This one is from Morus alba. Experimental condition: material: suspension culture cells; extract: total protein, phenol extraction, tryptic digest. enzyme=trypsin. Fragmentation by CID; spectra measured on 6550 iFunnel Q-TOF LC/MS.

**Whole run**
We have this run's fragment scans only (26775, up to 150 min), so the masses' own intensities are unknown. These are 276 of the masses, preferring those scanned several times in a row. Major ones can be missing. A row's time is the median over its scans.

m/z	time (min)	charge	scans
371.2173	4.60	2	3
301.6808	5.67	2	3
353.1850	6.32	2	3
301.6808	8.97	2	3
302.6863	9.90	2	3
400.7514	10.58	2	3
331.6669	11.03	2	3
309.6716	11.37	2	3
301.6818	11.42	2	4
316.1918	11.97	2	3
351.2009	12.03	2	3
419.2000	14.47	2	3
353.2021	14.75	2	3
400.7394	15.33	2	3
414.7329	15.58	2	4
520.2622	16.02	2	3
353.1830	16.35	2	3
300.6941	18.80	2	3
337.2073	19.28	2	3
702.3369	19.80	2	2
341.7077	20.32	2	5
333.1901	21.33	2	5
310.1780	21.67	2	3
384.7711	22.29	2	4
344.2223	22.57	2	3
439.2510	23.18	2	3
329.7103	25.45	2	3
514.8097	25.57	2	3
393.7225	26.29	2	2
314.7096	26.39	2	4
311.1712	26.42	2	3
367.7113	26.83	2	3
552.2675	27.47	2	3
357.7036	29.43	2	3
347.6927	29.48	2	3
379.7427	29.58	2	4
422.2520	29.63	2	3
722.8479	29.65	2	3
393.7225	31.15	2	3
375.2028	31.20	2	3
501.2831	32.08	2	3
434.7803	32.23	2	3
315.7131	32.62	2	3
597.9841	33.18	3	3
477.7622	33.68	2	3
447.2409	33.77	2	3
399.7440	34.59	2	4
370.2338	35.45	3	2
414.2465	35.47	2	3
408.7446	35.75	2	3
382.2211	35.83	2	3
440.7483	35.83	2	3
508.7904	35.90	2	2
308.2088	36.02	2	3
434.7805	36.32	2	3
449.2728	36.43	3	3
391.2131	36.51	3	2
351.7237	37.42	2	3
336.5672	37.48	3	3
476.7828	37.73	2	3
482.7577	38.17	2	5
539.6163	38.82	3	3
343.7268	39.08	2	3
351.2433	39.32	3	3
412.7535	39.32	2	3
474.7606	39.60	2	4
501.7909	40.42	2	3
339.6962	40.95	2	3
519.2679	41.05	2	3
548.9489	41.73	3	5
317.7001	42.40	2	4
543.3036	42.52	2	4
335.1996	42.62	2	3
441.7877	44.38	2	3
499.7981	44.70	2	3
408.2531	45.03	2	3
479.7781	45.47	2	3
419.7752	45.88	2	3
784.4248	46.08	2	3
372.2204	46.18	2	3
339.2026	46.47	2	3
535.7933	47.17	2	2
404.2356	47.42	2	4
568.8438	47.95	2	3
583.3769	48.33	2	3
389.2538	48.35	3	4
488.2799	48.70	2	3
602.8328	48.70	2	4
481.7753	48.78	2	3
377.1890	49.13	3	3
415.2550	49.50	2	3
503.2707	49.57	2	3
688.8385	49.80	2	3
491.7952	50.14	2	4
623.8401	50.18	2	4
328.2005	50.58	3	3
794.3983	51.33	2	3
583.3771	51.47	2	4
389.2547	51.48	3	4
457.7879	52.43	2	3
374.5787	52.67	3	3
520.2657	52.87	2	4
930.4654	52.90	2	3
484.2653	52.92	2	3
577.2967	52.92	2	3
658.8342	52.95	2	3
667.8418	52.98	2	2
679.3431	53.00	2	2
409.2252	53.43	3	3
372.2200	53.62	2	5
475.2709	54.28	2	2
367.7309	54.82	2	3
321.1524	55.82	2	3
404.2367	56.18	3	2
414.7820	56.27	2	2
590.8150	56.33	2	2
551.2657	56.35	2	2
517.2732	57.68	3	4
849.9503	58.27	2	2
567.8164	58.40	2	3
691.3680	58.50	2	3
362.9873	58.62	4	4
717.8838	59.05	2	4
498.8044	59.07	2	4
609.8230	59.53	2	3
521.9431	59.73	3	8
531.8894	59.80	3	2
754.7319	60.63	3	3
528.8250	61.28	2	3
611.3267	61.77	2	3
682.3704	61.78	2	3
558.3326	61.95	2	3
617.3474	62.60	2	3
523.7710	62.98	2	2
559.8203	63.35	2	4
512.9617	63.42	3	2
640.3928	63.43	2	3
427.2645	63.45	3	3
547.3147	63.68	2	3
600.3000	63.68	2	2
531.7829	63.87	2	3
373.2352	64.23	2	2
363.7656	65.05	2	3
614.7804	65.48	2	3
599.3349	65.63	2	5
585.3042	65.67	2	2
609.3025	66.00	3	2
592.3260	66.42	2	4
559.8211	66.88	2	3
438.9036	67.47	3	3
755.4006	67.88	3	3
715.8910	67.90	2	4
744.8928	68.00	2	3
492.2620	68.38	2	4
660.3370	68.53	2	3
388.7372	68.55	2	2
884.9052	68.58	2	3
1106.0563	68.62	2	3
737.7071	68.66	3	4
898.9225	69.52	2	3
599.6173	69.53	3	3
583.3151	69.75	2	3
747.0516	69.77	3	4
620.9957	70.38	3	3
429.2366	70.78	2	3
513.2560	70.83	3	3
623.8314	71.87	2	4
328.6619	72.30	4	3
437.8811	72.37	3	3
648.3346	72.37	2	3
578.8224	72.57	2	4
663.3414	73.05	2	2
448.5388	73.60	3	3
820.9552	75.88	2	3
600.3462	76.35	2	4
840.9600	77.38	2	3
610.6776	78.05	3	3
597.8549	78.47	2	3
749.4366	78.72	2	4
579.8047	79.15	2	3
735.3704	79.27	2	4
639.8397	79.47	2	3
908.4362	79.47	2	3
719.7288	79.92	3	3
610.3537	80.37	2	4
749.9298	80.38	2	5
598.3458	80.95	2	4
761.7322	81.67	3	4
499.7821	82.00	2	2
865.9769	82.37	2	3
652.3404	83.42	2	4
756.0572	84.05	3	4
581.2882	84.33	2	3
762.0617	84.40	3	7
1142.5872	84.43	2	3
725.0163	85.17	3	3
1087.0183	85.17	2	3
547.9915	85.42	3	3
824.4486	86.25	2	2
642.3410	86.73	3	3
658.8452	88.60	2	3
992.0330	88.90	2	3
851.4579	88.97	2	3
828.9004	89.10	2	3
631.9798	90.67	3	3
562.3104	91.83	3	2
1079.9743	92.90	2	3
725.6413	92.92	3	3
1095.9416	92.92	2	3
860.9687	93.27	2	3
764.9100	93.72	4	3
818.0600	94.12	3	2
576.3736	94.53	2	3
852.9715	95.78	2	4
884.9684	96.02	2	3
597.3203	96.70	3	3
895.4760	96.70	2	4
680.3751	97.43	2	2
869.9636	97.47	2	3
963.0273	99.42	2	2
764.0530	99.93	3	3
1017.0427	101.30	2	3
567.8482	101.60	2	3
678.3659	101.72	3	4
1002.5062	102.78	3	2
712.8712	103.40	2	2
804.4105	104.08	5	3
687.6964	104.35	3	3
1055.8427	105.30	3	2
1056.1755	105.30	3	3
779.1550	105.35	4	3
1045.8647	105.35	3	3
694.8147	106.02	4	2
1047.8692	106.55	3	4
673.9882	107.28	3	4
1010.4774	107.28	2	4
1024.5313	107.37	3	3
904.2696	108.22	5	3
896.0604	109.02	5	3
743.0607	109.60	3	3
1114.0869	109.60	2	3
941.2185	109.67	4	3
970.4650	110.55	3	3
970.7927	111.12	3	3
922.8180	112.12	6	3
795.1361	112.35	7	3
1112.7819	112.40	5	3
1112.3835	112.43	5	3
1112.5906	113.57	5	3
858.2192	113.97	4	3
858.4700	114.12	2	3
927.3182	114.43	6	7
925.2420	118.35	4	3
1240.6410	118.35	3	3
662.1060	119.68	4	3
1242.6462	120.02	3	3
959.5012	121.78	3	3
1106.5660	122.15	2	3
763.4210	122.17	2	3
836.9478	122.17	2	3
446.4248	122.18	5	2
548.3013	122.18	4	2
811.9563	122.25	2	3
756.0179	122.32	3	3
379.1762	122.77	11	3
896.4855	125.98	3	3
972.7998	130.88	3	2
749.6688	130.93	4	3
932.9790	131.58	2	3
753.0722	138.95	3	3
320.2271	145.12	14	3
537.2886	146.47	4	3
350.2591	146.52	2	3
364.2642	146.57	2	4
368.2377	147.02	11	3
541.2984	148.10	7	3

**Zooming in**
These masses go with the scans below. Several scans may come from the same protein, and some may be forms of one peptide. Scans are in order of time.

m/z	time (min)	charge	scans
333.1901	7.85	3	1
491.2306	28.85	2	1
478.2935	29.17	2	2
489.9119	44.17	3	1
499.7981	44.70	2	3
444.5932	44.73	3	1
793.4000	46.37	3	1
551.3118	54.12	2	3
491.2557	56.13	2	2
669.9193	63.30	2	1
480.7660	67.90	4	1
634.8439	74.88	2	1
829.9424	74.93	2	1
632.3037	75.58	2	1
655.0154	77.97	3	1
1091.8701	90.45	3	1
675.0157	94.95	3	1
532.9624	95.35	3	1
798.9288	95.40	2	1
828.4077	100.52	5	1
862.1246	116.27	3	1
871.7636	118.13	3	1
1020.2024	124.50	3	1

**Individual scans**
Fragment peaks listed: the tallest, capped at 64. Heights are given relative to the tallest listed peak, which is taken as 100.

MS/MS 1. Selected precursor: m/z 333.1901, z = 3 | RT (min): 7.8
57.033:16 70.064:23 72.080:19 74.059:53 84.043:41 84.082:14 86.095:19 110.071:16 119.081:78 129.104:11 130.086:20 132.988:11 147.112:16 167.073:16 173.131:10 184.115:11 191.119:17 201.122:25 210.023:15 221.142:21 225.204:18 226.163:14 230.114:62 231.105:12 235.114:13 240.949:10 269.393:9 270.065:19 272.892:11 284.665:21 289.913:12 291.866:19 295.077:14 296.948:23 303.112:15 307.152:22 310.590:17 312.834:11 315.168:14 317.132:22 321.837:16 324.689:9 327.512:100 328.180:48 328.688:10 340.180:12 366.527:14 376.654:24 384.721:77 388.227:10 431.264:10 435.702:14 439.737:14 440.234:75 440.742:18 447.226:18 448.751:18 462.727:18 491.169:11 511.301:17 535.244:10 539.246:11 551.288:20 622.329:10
Call: TQLSHNVAK (prob. 90%)
Protein: NADH-cytochrome b5 reductase (L484_020174, W9QYB4, Morus notabilis)
Marked peaks: 147.11 -> y1, 74.06 -> y1²⁺, 431.26 -> y4, 284.67 -> y5²⁺, 328.18 -> y6²⁺, 384.72 -> y7²⁺, 448.75 -> y8²⁺, 230.11 -> b2, 130.09 -> y1-NH3, 201.12 -> y2-NH3, 551.29 -> y5-NH3, 439.74 -> y8-H2O²⁺, 440.23 -> y8-NH3²⁺, 327.51 -> precursor-NH3³⁺, 72.08 -> imm. V, 84.04 -> imm. Q-NH3, 84.08 -> imm. K-NH3, 86.10 -> imm. L/I, 110.07 -> imm. H

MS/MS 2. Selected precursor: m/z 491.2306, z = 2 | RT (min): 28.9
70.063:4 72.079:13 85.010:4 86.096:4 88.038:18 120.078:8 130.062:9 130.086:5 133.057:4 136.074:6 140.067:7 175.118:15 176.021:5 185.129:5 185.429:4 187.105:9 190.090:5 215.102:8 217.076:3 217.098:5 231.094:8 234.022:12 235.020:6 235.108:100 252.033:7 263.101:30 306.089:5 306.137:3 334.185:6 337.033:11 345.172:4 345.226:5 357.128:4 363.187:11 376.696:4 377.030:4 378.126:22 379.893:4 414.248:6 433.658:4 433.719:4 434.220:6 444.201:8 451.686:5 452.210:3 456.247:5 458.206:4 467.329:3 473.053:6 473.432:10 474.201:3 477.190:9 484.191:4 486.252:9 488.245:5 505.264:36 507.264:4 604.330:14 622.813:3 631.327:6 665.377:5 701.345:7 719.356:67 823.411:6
Call: DFDVAASEK (prob. 99%)
Protein: Protein disulfide-isomerase (L484_013361, W9R743, Morus notabilis)
Marked peaks: 363.19 -> y3, 434.22 -> y4, 505.26 -> y5, 604.33 -> y6, 719.36 -> y7, 433.72 -> y8²⁺, 263.10 -> b2, 378.13 -> b3, 477.19 -> b4, 130.09 -> y1-NH3, 345.17 -> y3-H2O, 701.35 -> y7-H2O, 88.04 -> a1, 235.11 -> a2, 215.10 -> internal DV, 72.08 -> imm. V, 120.08 -> imm. F

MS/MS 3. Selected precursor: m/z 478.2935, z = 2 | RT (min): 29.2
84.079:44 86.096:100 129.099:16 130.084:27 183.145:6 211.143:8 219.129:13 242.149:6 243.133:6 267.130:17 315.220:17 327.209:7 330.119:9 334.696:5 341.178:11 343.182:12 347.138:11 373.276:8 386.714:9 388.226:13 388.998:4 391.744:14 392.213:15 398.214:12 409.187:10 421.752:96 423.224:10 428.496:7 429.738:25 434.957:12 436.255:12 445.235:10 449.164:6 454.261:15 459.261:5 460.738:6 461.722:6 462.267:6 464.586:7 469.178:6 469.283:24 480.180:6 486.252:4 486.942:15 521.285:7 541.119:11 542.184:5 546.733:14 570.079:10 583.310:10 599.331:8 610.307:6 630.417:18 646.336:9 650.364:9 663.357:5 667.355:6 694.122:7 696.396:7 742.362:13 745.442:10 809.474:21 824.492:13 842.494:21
Call: IPDKEILK (prob. 99%)
Protein: S-adenosylmethionine synthase (L484_025140, W9RAW2, Morus notabilis)
Marked peaks: 373.28 -> y3, 630.42 -> y5, 745.44 -> y6, 842.49 -> y7, 421.75 -> y7²⁺, 211.14 -> b2, 454.26 -> b4, 583.31 -> b5, 696.40 -> b6, 809.47 -> b7, 130.08 -> y1-NH3, 824.49 -> y7-H2O, 436.26 -> b4-H2O, 469.28 -> precursor-H2O²⁺, 243.13 -> internal EI, 341.18 -> internal PDK, 486.25 -> internal DKEI, 84.08 -> imm. K-NH3, 86.10 -> imm. L/I

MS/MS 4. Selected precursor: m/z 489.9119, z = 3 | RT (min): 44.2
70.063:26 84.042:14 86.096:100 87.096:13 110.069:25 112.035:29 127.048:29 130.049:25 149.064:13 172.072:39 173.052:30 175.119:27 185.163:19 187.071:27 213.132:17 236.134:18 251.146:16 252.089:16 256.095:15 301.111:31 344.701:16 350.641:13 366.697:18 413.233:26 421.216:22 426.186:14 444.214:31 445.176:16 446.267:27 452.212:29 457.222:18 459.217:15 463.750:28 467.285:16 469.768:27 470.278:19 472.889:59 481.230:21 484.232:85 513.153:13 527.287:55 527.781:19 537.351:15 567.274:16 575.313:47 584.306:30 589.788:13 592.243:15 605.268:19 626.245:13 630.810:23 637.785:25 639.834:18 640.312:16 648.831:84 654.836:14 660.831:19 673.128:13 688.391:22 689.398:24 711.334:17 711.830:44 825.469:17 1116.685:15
Call: GNENDLHIESLAR (prob. 99%)
Protein: Cysteine proteinase inhibitor (L484_004721, W9RU19, Morus notabilis)
Marked peaks: 175.12 -> y1, 446.27 -> y4, 575.31 -> y5, 688.39 -> y6, 344.70 -> y6²⁺, 825.47 -> y7, 413.23 -> y7²⁺, 469.77 -> y8²⁺, 527.29 -> y9²⁺, 584.31 -> y10²⁺, 648.83 -> y11²⁺, 172.07 -> b2, 301.11 -> b3, 639.83 -> y11-H2O²⁺, 640.31 -> y11-NH3²⁺, 513.15 -> b5-NH3, 626.25 -> b6-NH3, 484.23 -> precursor-NH3³⁺, 86.10 -> imm. L/I, 110.07 -> imm. H

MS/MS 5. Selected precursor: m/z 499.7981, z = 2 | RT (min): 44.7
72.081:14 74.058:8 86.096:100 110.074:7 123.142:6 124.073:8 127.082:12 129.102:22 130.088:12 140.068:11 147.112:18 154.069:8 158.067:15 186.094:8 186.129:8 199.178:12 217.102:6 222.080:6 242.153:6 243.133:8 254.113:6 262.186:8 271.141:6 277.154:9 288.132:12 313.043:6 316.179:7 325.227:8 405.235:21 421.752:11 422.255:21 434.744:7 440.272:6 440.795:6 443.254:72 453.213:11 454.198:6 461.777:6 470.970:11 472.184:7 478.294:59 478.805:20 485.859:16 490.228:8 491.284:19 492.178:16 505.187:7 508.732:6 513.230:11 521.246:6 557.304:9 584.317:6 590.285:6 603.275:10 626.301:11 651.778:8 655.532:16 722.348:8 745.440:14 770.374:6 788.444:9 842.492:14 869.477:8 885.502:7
Call: IPDK[Carbamyl]EILK (prob. 35%); or something else (prob. 65%)
Protein: S-adenosylmethionine synthase (L484_025140, W9RAW2, Morus notabilis), if the peptide is right
Marked peaks: 147.11 -> y1, 788.44 -> y6, 885.50 -> y7, 443.25 -> y7²⁺, 129.10 -> y1-H2O, 130.09 -> y1-NH3, 434.74 -> y7-NH3²⁺, 491.28 -> precursor-NH3²⁺, 513.23 -> internal PDK[Carbamyl]E, 86.10 -> imm. L/I

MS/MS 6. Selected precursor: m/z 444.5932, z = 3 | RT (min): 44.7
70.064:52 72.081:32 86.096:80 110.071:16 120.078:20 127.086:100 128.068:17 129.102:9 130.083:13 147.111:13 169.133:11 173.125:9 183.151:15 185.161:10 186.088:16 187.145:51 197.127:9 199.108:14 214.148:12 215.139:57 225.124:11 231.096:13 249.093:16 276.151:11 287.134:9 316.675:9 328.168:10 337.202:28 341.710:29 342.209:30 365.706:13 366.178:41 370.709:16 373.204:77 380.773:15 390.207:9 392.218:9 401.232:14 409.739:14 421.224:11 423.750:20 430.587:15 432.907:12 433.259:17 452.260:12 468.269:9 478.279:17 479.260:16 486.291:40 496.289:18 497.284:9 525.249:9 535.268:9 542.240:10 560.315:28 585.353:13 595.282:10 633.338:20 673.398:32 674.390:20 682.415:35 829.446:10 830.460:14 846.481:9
Call: EHVIK[Carbamyl]PVIPEK (prob. 90%)
Protein: S-adenosylmethionine synthase (L484_025140, W9RAW2, Morus notabilis)
Marked peaks: 147.11 -> y1, 276.15 -> y2, 373.20 -> y3, 486.29 -> y4, 585.35 -> y5, 682.42 -> y6, 341.71 -> y6²⁺, 366.18 -> b3, 479.26 -> b4, 846.48 -> b7, 423.75 -> b7²⁺, 129.10 -> y1-H2O, 633.34 -> b5-NH3, 316.68 -> b5-H2O²⁺, 829.45 -> b7-NH3, 70.06 -> imm. P, 72.08 -> imm. V, 86.10 -> imm. L/I, 110.07 -> imm. H

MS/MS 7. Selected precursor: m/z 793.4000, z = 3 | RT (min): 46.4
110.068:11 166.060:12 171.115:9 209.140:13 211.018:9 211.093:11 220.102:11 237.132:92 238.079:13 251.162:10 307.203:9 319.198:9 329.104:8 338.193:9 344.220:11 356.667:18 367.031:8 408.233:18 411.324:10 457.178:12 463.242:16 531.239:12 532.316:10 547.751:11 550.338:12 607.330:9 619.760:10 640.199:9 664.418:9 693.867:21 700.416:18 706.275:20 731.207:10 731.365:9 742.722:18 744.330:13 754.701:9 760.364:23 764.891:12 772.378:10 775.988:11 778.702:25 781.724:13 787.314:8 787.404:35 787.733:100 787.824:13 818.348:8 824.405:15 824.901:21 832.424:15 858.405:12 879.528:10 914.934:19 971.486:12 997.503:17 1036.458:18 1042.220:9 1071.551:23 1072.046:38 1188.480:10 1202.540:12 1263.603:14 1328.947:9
Call: no peptide assigned

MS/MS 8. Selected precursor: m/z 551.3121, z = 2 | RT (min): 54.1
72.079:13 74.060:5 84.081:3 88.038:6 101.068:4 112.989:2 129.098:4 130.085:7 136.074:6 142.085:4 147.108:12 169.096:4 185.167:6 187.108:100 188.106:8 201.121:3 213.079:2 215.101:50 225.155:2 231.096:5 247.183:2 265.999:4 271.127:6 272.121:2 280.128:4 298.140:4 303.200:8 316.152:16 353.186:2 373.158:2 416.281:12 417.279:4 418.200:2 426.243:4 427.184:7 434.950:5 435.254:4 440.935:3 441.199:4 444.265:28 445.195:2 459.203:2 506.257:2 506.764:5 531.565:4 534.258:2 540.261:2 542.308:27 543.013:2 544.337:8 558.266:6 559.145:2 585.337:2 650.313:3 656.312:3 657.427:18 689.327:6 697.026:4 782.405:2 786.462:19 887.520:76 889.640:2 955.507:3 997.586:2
Call: DVTELQIGVK (prob. 99%)
Protein: peptidylprolyl isomerase (L484_015820, W9RP68, Morus notabilis)
Marked peaks: 303.20 -> y3, 416.28 -> y4, 544.34 -> y5, 657.43 -> y6, 786.46 -> y7, 887.52 -> y8, 444.27 -> y8²⁺, 215.10 -> b2, 316.15 -> b3, 445.20 -> b4, 558.27 -> b5, 955.51 -> b9, 130.09 -> y1-NH3, 435.25 -> y8-H2O²⁺, 298.14 -> b3-H2O, 427.18 -> b4-H2O, 540.26 -> b5-H2O, 782.41 -> b7-NH3, 88.04 -> a1, 187.11 -> a2, 542.31 -> precursor-H2O²⁺, 201.12 -> internal VT, 231.10 -> internal TE, 72.08 -> imm. V, 74.06 -> imm. T, 84.08 -> imm. K-NH3

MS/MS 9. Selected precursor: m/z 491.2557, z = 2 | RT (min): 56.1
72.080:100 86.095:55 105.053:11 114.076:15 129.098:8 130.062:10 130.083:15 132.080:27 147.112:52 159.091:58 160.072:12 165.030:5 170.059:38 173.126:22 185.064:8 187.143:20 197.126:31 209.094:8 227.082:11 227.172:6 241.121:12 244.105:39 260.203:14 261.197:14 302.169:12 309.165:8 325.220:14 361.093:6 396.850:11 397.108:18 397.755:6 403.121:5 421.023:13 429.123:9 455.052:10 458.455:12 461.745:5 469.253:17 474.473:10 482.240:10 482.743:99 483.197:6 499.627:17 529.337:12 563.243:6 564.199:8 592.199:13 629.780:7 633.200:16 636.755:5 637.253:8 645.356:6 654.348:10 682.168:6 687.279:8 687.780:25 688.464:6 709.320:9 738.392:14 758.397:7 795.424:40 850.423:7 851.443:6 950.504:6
Call: WGSDYLLK (prob. 90%)
Protein: Endoglucanase (L484_015352, W9RC29, Morus notabilis)
Marked peaks: 147.11 -> y1, 738.39 -> y6, 795.42 -> y7, 244.11 -> b2, 482.74 -> precursor-NH3²⁺, 86.10 -> imm. L/I, 159.09 -> imm. W

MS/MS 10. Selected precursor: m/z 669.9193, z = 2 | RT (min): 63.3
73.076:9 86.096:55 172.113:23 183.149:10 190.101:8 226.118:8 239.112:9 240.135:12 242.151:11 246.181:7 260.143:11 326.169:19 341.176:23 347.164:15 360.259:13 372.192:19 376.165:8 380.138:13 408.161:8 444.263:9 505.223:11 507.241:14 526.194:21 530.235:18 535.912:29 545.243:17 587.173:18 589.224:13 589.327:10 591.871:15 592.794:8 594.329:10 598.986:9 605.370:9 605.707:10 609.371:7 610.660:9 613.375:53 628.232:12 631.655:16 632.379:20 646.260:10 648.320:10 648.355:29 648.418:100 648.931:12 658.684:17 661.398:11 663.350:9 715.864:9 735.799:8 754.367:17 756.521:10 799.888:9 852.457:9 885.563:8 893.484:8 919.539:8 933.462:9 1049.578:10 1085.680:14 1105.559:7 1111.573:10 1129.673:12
Call: IPDKEILK[Carbamyl]IVK (prob. 25%); or something else (prob. 75%)
Protein: S-adenosylmethionine synthase (L484_025140, W9RAW2, Morus notabilis), if the peptide is right
Marked peaks: 246.18 -> y2, 756.52 -> y6, 885.56 -> y7, 613.38 -> y10²⁺, 326.17 -> b3, 183.15 -> a2, 661.40 -> precursor-NH3²⁺, 86.10 -> imm. L/I

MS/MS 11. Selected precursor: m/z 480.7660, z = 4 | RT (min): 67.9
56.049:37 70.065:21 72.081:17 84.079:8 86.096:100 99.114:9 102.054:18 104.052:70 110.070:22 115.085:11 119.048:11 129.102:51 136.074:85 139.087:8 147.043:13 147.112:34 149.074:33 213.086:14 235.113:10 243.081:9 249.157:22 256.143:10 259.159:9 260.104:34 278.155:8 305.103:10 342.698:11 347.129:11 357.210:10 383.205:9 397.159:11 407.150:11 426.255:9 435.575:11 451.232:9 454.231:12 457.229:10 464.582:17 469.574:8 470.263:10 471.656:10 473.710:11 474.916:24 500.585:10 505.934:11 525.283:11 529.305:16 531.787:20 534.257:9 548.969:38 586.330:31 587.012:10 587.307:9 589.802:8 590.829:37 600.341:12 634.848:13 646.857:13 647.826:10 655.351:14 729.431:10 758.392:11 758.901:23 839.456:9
Call: YLKPNLEPDHIAPWVK (prob. 99%)
Protein: Protein disulfide-isomerase (L484_013361, W9R743, Morus notabilis)
Marked peaks: 147.11 -> y1, 529.31 -> y4, 600.34 -> y5, 531.79 -> y9²⁺, 435.58 -> y11³⁺, 758.39 -> y13²⁺, 505.93 -> y13³⁺, 586.33 -> y15³⁺, 729.43 -> b6, 464.58 -> b12³⁺, 129.10 -> y1-H2O, 587.31 -> y10-H2O²⁺, 249.16 -> a2, 383.21 -> internal PWV, 454.23 -> internal PNLE, 70.07 -> imm. P, 72.08 -> imm. V, 86.10 -> imm. L/I, 102.05 -> imm. E, 110.07 -> imm. H, 136.07 -> imm. Y

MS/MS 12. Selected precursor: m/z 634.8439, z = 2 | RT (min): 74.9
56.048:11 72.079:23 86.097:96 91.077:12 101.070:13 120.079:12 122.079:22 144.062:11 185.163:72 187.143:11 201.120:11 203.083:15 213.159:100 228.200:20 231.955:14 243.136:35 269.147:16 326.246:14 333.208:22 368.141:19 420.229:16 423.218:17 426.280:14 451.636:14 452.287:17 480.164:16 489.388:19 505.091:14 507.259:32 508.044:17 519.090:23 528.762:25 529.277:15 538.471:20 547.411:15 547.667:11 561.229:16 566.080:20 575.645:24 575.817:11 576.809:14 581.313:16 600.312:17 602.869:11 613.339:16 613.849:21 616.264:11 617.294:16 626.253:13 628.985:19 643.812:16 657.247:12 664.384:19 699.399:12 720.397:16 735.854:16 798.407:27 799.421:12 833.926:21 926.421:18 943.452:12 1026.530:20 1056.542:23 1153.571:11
Call: no peptide assigned

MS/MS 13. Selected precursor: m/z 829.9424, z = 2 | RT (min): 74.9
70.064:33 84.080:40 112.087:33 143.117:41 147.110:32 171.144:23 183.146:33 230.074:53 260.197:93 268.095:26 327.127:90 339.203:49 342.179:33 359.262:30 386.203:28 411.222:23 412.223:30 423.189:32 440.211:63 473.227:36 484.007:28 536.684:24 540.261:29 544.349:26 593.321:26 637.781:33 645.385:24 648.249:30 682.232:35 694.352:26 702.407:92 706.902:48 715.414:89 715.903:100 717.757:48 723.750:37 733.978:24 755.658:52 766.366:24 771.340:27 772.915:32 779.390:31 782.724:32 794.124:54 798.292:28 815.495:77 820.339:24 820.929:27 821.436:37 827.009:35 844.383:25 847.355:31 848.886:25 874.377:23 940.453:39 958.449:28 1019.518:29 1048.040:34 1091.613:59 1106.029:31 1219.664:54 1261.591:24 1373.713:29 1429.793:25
Call: NDPIQFELGTGQVIK (prob. 99%)
Protein: peptidylprolyl isomerase (L484_015820, W9RP68, Morus notabilis)
Marked peaks: 147.11 -> y1, 260.20 -> y2, 359.26 -> y3, 544.35 -> y5, 645.39 -> y6, 702.41 -> y7, 815.50 -> y8, 1091.61 -> y10, 1219.66 -> y11, 1429.79 -> y13, 715.41 -> y13²⁺, 772.92 -> y14²⁺, 230.07 -> b2, 327.13 -> b3, 440.21 -> b4, 844.38 -> b7, 706.90 -> y13-NH3²⁺, 423.19 -> b4-NH3, 940.45 -> b8-NH3, 820.93 -> precursor-H2O²⁺, 821.44 -> precursor-NH3²⁺, 339.20 -> internal PIQ, 386.20 -> internal TGQV, 70.06 -> imm. P, 84.08 -> imm. K-NH3

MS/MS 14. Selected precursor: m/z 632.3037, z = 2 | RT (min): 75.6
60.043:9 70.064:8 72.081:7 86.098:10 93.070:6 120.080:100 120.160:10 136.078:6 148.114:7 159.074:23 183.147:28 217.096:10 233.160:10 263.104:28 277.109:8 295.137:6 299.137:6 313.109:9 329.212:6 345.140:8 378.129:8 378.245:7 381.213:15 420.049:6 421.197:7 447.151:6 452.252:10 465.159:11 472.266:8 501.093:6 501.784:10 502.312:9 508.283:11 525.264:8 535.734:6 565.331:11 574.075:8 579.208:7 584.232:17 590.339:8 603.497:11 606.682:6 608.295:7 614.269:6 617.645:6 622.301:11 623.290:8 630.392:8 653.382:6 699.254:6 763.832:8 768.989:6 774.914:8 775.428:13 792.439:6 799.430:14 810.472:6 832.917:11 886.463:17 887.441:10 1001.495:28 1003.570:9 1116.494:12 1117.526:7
Call: FDDSFSLASFK (prob. 90%)
Protein: Aquaporin TIP2-1 (L484_026245, W9RUY9, Morus notabilis)
Marked peaks: 381.21 -> y3, 452.25 -> y4, 565.33 -> y5, 799.43 -> y7, 886.46 -> y8, 1001.50 -> y9, 263.10 -> b2, 378.13 -> b3, 465.16 -> b4, 699.25 -> b6, 447.15 -> b4-H2O, 623.29 -> precursor-H2O²⁺, 60.04 -> imm. S, 86.10 -> imm. L/I, 120.08 -> imm. F

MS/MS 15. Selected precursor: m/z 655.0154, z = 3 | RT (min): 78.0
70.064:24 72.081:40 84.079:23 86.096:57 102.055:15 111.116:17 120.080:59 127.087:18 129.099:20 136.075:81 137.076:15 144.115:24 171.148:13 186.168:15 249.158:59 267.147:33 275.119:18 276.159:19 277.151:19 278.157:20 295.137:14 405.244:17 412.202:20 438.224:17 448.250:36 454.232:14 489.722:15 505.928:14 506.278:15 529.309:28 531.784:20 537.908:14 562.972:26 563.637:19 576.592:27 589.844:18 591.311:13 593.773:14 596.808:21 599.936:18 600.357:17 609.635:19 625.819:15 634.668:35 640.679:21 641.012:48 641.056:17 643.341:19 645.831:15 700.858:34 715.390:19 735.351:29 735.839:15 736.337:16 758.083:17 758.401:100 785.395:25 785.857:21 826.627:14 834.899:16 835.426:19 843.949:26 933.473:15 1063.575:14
Call: no confident match

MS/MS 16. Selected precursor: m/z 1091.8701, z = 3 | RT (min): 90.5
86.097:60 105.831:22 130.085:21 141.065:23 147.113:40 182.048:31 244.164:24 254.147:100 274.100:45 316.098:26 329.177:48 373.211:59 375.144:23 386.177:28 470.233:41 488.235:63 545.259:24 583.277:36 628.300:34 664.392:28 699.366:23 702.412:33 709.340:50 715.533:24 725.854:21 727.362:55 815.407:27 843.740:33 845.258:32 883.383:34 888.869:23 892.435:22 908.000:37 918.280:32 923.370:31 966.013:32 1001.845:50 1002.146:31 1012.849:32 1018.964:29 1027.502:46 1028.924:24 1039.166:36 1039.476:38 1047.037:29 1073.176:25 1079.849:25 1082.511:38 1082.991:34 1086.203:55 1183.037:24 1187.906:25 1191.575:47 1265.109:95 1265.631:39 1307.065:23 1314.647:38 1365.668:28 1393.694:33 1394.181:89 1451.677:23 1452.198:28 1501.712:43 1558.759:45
Call: GTLTDGTVFDSSYDRNDPIQFELGTGQVIK (prob. 90%)
Protein: peptidylprolyl isomerase (L484_015820, W9RP68, Morus notabilis)
Marked peaks: 147.11 -> y1, 244.16 -> y4²⁺, 702.41 -> y7, 908.00 -> y16²⁺, 1047.04 -> y18²⁺, 1191.58 -> y21²⁺, 1265.11 -> y22²⁺, 1314.65 -> y23²⁺, 1393.69 -> y25²⁺, 1501.71 -> y27²⁺, 373.21 -> b4, 488.24 -> b5, 545.26 -> b6, 892.44 -> b9, 130.09 -> y1-NH3, 141.07 -> b2-H2O, 254.15 -> b3-H2O, 470.23 -> b5-H2O, 628.30 -> b7-H2O, 727.36 -> b8-H2O, 1018.96 -> b19-H2O²⁺, 1082.99 -> b20-H2O²⁺, 1086.20 -> precursor-NH3³⁺, 386.18 -> internal DRN, 86.10 -> imm. L/I

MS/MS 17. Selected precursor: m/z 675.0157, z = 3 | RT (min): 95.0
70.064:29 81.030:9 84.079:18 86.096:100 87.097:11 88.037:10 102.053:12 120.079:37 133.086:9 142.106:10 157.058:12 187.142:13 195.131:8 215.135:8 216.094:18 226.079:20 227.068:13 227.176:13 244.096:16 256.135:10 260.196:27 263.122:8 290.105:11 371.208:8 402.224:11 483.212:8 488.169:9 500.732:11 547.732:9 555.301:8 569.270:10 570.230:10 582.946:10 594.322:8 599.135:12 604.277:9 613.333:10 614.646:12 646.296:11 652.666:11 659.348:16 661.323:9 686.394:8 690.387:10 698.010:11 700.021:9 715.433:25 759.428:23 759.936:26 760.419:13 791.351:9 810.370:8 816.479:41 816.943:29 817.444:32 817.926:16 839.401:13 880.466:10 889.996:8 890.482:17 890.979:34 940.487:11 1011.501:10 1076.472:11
Call: ENFDFRPGMITINLDLK (prob. 90%)
Protein: a variant or close relative of S-adenosylmethionine synthase (L484_025140, W9RAW2, Morus notabilis)
Marked peaks: 260.20 -> y2, 715.43 -> y6, 816.48 -> y7, 759.43 -> y13²⁺, 816.94 -> y14²⁺, 890.48 -> y15²⁺, 244.10 -> b2, 547.73 -> b9²⁺, 604.28 -> b10²⁺, 226.08 -> b2-H2O, 227.07 -> b2-NH3, 488.17 -> b4-H2O, 791.35 -> b6-H2O, 1076.47 -> b9-H2O, 646.30 -> b11-NH3²⁺, 102.05 -> a1, 216.09 -> a2, 613.33 -> internal PGMITI, 70.06 -> imm. P, 86.10 -> imm. L/I, 120.08 -> imm. F, 759.94 -> y13²⁺+i, 817.44 -> y14²⁺+i, 890.98 -> y15²⁺+i

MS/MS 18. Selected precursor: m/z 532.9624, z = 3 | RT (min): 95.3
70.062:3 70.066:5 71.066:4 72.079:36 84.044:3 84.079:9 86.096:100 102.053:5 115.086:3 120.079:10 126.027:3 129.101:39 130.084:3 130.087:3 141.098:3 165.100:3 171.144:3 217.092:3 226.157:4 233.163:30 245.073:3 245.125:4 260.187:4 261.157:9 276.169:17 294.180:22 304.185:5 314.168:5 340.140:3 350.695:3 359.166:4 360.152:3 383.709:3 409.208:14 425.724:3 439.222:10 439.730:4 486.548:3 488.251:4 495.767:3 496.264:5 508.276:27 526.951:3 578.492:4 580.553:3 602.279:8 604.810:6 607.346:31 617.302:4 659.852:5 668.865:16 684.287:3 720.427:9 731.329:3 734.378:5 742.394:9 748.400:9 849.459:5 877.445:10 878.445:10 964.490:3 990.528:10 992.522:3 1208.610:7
Call: LFKPFDELVVDFK (prob. 99%)
Protein: Protein disulfide-isomerase (L484_013361, W9R743, Morus notabilis)
Marked peaks: 294.18 -> y2, 409.21 -> y3, 508.28 -> y4, 607.35 -> y5, 720.43 -> y6, 849.46 -> y7, 964.49 -> y8, 1208.61 -> y10, 604.81 -> y10²⁺, 668.87 -> y11²⁺, 742.39 -> y12²⁺, 261.16 -> b2, 748.40 -> b6, 877.45 -> b7, 439.22 -> b7²⁺, 990.53 -> b8, 495.77 -> b8²⁺, 129.10 -> y1-H2O, 130.09 -> y1-NH3, 276.17 -> y2-H2O, 659.85 -> y11-H2O²⁺, 233.16 -> a2, 526.95 -> precursor-H2O³⁺, 314.17 -> internal VVD, 360.15 -> internal PFD, 488.25 -> internal KPFD, 602.28 -> internal PFDEL, 70.07 -> imm. P, 72.08 -> imm. V, 84.04 -> imm. E-H2O, 86.10 -> imm. L/I, 120.08 -> imm. F, 878.45 -> b7+i

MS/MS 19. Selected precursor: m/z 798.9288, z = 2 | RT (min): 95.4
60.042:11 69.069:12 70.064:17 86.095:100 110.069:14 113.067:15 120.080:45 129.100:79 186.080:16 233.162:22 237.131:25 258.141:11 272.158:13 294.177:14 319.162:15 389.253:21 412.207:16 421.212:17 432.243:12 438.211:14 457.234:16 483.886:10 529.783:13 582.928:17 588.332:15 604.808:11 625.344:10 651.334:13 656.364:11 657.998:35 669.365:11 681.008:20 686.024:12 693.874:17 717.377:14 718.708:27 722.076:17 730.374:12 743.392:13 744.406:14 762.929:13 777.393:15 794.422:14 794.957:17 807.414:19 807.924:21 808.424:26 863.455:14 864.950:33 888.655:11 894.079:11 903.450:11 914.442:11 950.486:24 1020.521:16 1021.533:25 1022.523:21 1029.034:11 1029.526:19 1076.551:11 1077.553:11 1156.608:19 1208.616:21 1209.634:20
Same neutral mass as scan 18, at another charge and at about the same time. Recurring here: scan 18's y2, y10 and y10²⁺.
Call: LFKPFDELVVDFK (prob. 60%); or something else (prob. 40%)
Protein: Protein disulfide-isomerase (L484_013361, W9R743, Morus notabilis), if the peptide is right
Marked peaks: 294.18 -> y2, 1208.62 -> y10, 604.81 -> y10²⁺, 389.25 -> b3, 129.10 -> y1-H2O, 717.38 -> b12-NH3²⁺, 233.16 -> a2, 70.06 -> imm. P, 86.10 -> imm. L/I, 120.08 -> imm. F

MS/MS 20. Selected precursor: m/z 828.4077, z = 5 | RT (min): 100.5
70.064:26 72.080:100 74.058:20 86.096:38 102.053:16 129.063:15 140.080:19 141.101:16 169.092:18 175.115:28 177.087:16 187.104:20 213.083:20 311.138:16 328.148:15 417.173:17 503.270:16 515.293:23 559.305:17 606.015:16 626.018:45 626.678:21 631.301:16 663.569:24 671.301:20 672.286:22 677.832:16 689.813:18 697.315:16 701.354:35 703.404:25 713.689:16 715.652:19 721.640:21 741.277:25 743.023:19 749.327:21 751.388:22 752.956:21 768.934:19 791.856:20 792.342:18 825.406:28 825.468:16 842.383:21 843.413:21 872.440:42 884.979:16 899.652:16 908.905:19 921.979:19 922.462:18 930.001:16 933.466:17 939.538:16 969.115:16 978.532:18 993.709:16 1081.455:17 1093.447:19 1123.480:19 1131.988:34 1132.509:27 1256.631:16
Call: unknown

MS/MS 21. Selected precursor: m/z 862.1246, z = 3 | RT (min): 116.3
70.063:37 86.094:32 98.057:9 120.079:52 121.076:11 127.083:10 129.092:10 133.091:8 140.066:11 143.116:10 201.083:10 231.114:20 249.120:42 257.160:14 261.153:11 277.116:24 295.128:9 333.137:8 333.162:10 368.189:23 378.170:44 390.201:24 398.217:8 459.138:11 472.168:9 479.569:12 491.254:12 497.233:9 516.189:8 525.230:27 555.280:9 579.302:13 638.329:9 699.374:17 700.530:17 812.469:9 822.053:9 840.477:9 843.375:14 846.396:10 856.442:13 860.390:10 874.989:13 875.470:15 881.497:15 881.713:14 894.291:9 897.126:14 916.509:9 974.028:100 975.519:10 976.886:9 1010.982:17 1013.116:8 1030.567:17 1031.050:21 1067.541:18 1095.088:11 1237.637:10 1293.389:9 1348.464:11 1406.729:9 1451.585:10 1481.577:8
Call: FTFELPTPTSILGLPIGQHISC[Carbamidomethyl]R (prob. 90%)
Protein: NADH-cytochrome b5 reductase (L484_020174, W9QYB4, Morus notabilis)
Marked peaks: 1067.54 -> y9, 1237.64 -> y11, 874.99 -> y16²⁺, 974.03 -> y18²⁺, 1030.57 -> y19²⁺, 1095.09 -> y20²⁺, 249.12 -> b2, 525.23 -> b4, 638.33 -> b5, 916.51 -> y17-H2O²⁺, 231.11 -> b2-H2O, 856.44 -> precursor-NH3³⁺, 277.12 -> internal FE, 390.20 -> internal FEL, 70.06 -> imm. P, 86.09 -> imm. L/I, 120.08 -> imm. F

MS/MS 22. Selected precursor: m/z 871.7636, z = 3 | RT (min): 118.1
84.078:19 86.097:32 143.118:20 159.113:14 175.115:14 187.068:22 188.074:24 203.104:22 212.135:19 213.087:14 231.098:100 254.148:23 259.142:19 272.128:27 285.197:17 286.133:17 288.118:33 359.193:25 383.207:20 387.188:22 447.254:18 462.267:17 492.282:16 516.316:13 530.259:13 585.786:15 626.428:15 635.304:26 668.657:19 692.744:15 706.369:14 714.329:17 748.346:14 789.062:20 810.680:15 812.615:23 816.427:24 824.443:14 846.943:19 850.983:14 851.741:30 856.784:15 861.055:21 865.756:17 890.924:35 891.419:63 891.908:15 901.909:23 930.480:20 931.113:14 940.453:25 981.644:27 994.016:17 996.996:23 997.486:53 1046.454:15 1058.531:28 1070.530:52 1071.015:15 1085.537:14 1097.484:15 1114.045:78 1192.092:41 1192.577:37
Call: TEGVSFLVGDLEASQGAFQYFGLR with a sodium ion in place of a proton (+21.982 Da); the site is not settled (prob. 40%); or something else (prob. 60%)
Protein: Protein disulfide-isomerase (L484_013361, W9R743, Morus notabilis), if the peptide is right
Marked peaks: 930.48 -> y7, 748.35 -> y13²⁺, 890.92 -> y16²⁺, 940.45 -> y17²⁺, 997.00 -> y18²⁺, 1070.53 -> y19²⁺, 1114.05 -> y20²⁺, 1192.09 -> y22²⁺, 231.10 -> b2, 288.12 -> b3, 387.19 -> b4, 213.09 -> b2-H2O, 203.10 -> a2, 359.19 -> a4, 865.76 -> precursor-H2O³⁺, 86.10 -> imm. L/I, 891.42 -> y16²⁺+i

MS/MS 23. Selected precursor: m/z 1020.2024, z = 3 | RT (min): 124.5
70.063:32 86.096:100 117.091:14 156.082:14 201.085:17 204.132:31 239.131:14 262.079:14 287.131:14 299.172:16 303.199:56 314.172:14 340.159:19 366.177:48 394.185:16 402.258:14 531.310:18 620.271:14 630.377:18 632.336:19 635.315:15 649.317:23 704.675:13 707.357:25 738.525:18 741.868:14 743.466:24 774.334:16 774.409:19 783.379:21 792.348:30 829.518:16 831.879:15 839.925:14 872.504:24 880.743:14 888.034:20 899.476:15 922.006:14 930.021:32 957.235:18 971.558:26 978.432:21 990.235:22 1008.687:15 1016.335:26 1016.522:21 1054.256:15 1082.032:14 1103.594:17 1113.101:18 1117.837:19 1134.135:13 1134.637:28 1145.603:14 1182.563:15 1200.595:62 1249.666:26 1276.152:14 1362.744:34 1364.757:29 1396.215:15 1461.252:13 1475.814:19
Call: LGYGEQGSPPTIPGGATLIFETELVEVVGK (prob. 90%)
Protein: peptidylprolyl isomerase (L484_015820, W9RP68, Morus notabilis)
Marked peaks: 204.13 -> y2, 303.20 -> y3, 531.31 -> y5, 630.38 -> y6, 743.47 -> y7, 872.50 -> y8, 1249.67 -> y11, 1362.74 -> y12, 1475.81 -> y13, 930.02 -> y18²⁺, 1134.14 -> y22²⁺, 792.35 -> b8, 1200.60 -> b12, 774.33 -> b8-H2O, 1182.56 -> b12-H2O, 287.13 -> internal GGAT, 70.06 -> imm. P, 86.10 -> imm. L/I, 1134.64 -> y22²⁺+i

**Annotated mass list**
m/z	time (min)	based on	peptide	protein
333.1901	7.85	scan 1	TQLSHNVAK	NADH-cytochrome b5 reductase (W9QYB4)
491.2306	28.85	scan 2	DFDVAASEK	Protein disulfide-isomerase (W9R743)
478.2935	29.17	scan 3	IPDKEILK	S-adenosylmethionine synthase (W9RAW2)
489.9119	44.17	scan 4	GNENDLHIESLAR	Cysteine proteinase inhibitor (W9RU19)
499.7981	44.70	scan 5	IPDK[Carbamyl]EILK (only a guess)	S-adenosylmethionine synthase (W9RAW2), if the peptide is right
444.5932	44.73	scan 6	EHVIK[Carbamyl]PVIPEK	S-adenosylmethionine synthase (W9RAW2)
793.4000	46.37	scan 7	unknown	-
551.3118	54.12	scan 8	DVTELQIGVK	peptidylprolyl isomerase (W9RP68)
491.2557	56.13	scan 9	WGSDYLLK	Endoglucanase (W9RC29)
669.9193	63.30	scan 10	IPDKEILK[Carbamyl]IVK (only a guess)	S-adenosylmethionine synthase (W9RAW2), if the peptide is right
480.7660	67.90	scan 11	YLKPNLEPDHIAPWVK	Protein disulfide-isomerase (W9R743)
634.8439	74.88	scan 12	unknown	-
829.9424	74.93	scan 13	NDPIQFELGTGQVIK	peptidylprolyl isomerase (W9RP68)
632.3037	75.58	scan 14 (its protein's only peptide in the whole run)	FDDSFSLASFK	Aquaporin TIP2-1 (W9RUY9) (rests on one peptide)
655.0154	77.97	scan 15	unknown	-
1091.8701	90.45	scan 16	GTLTDGTVFDSSYDRNDPIQFELGTGQVIK	peptidylprolyl isomerase (W9RP68)
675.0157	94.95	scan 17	ENFDFRPGMITINLDLK	a variant or close relative of S-adenosylmethionine synthase (W9RAW2)
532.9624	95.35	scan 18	LFKPFDELVVDFK	Protein disulfide-isomerase (W9R743)
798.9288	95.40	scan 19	LFKPFDELVVDFK (uncertain)	Protein disulfide-isomerase (W9R743), if the peptide is right
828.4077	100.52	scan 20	unknown	-
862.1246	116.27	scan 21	FTFELPTPTSILGLPIGQHISC[Carbamidomethyl]R	NADH-cytochrome b5 reductase (W9QYB4)
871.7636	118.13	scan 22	TEGVSFLVGDLEASQGAFQYFGLR with a sodium ion in place of a proton (+21.982 Da) (unlocalised) (only a guess)	Protein disulfide-isomerase (W9R743), if the peptide is right
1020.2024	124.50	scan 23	LGYGEQGSPPTIPGGATLIFETELVEVVGK	peptidylprolyl isomerase (W9RP68)

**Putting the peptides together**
- Scans 1 and 21: 2 peptides of NADH-cytochrome b5 reductase (L484_020174, W9QYB4, Morus notabilis). These scans cover residues 53-84 of its 278 residues.
- Scans 2, 11 and 18: 3 peptides of Protein disulfide-isomerase (L484_013361, W9R743, Morus notabilis). These scans cover residues 214-235 and 336-351 of its 502 residues. Scans 19 and 22 may belong here too.
- Scans 3, 6 and 17: 3 peptides of S-adenosylmethionine synthase (L484_025140, W9RAW2, Morus notabilis) or of its close relatives. Scans 5 and 10 may belong here too.
- Scans 8, 13, 16 and 23: 4 peptides of peptidylprolyl isomerase (L484_015820, W9RP68, Morus notabilis). These scans cover residues 28-37, 59-88 and 111-140 of its 152 residues.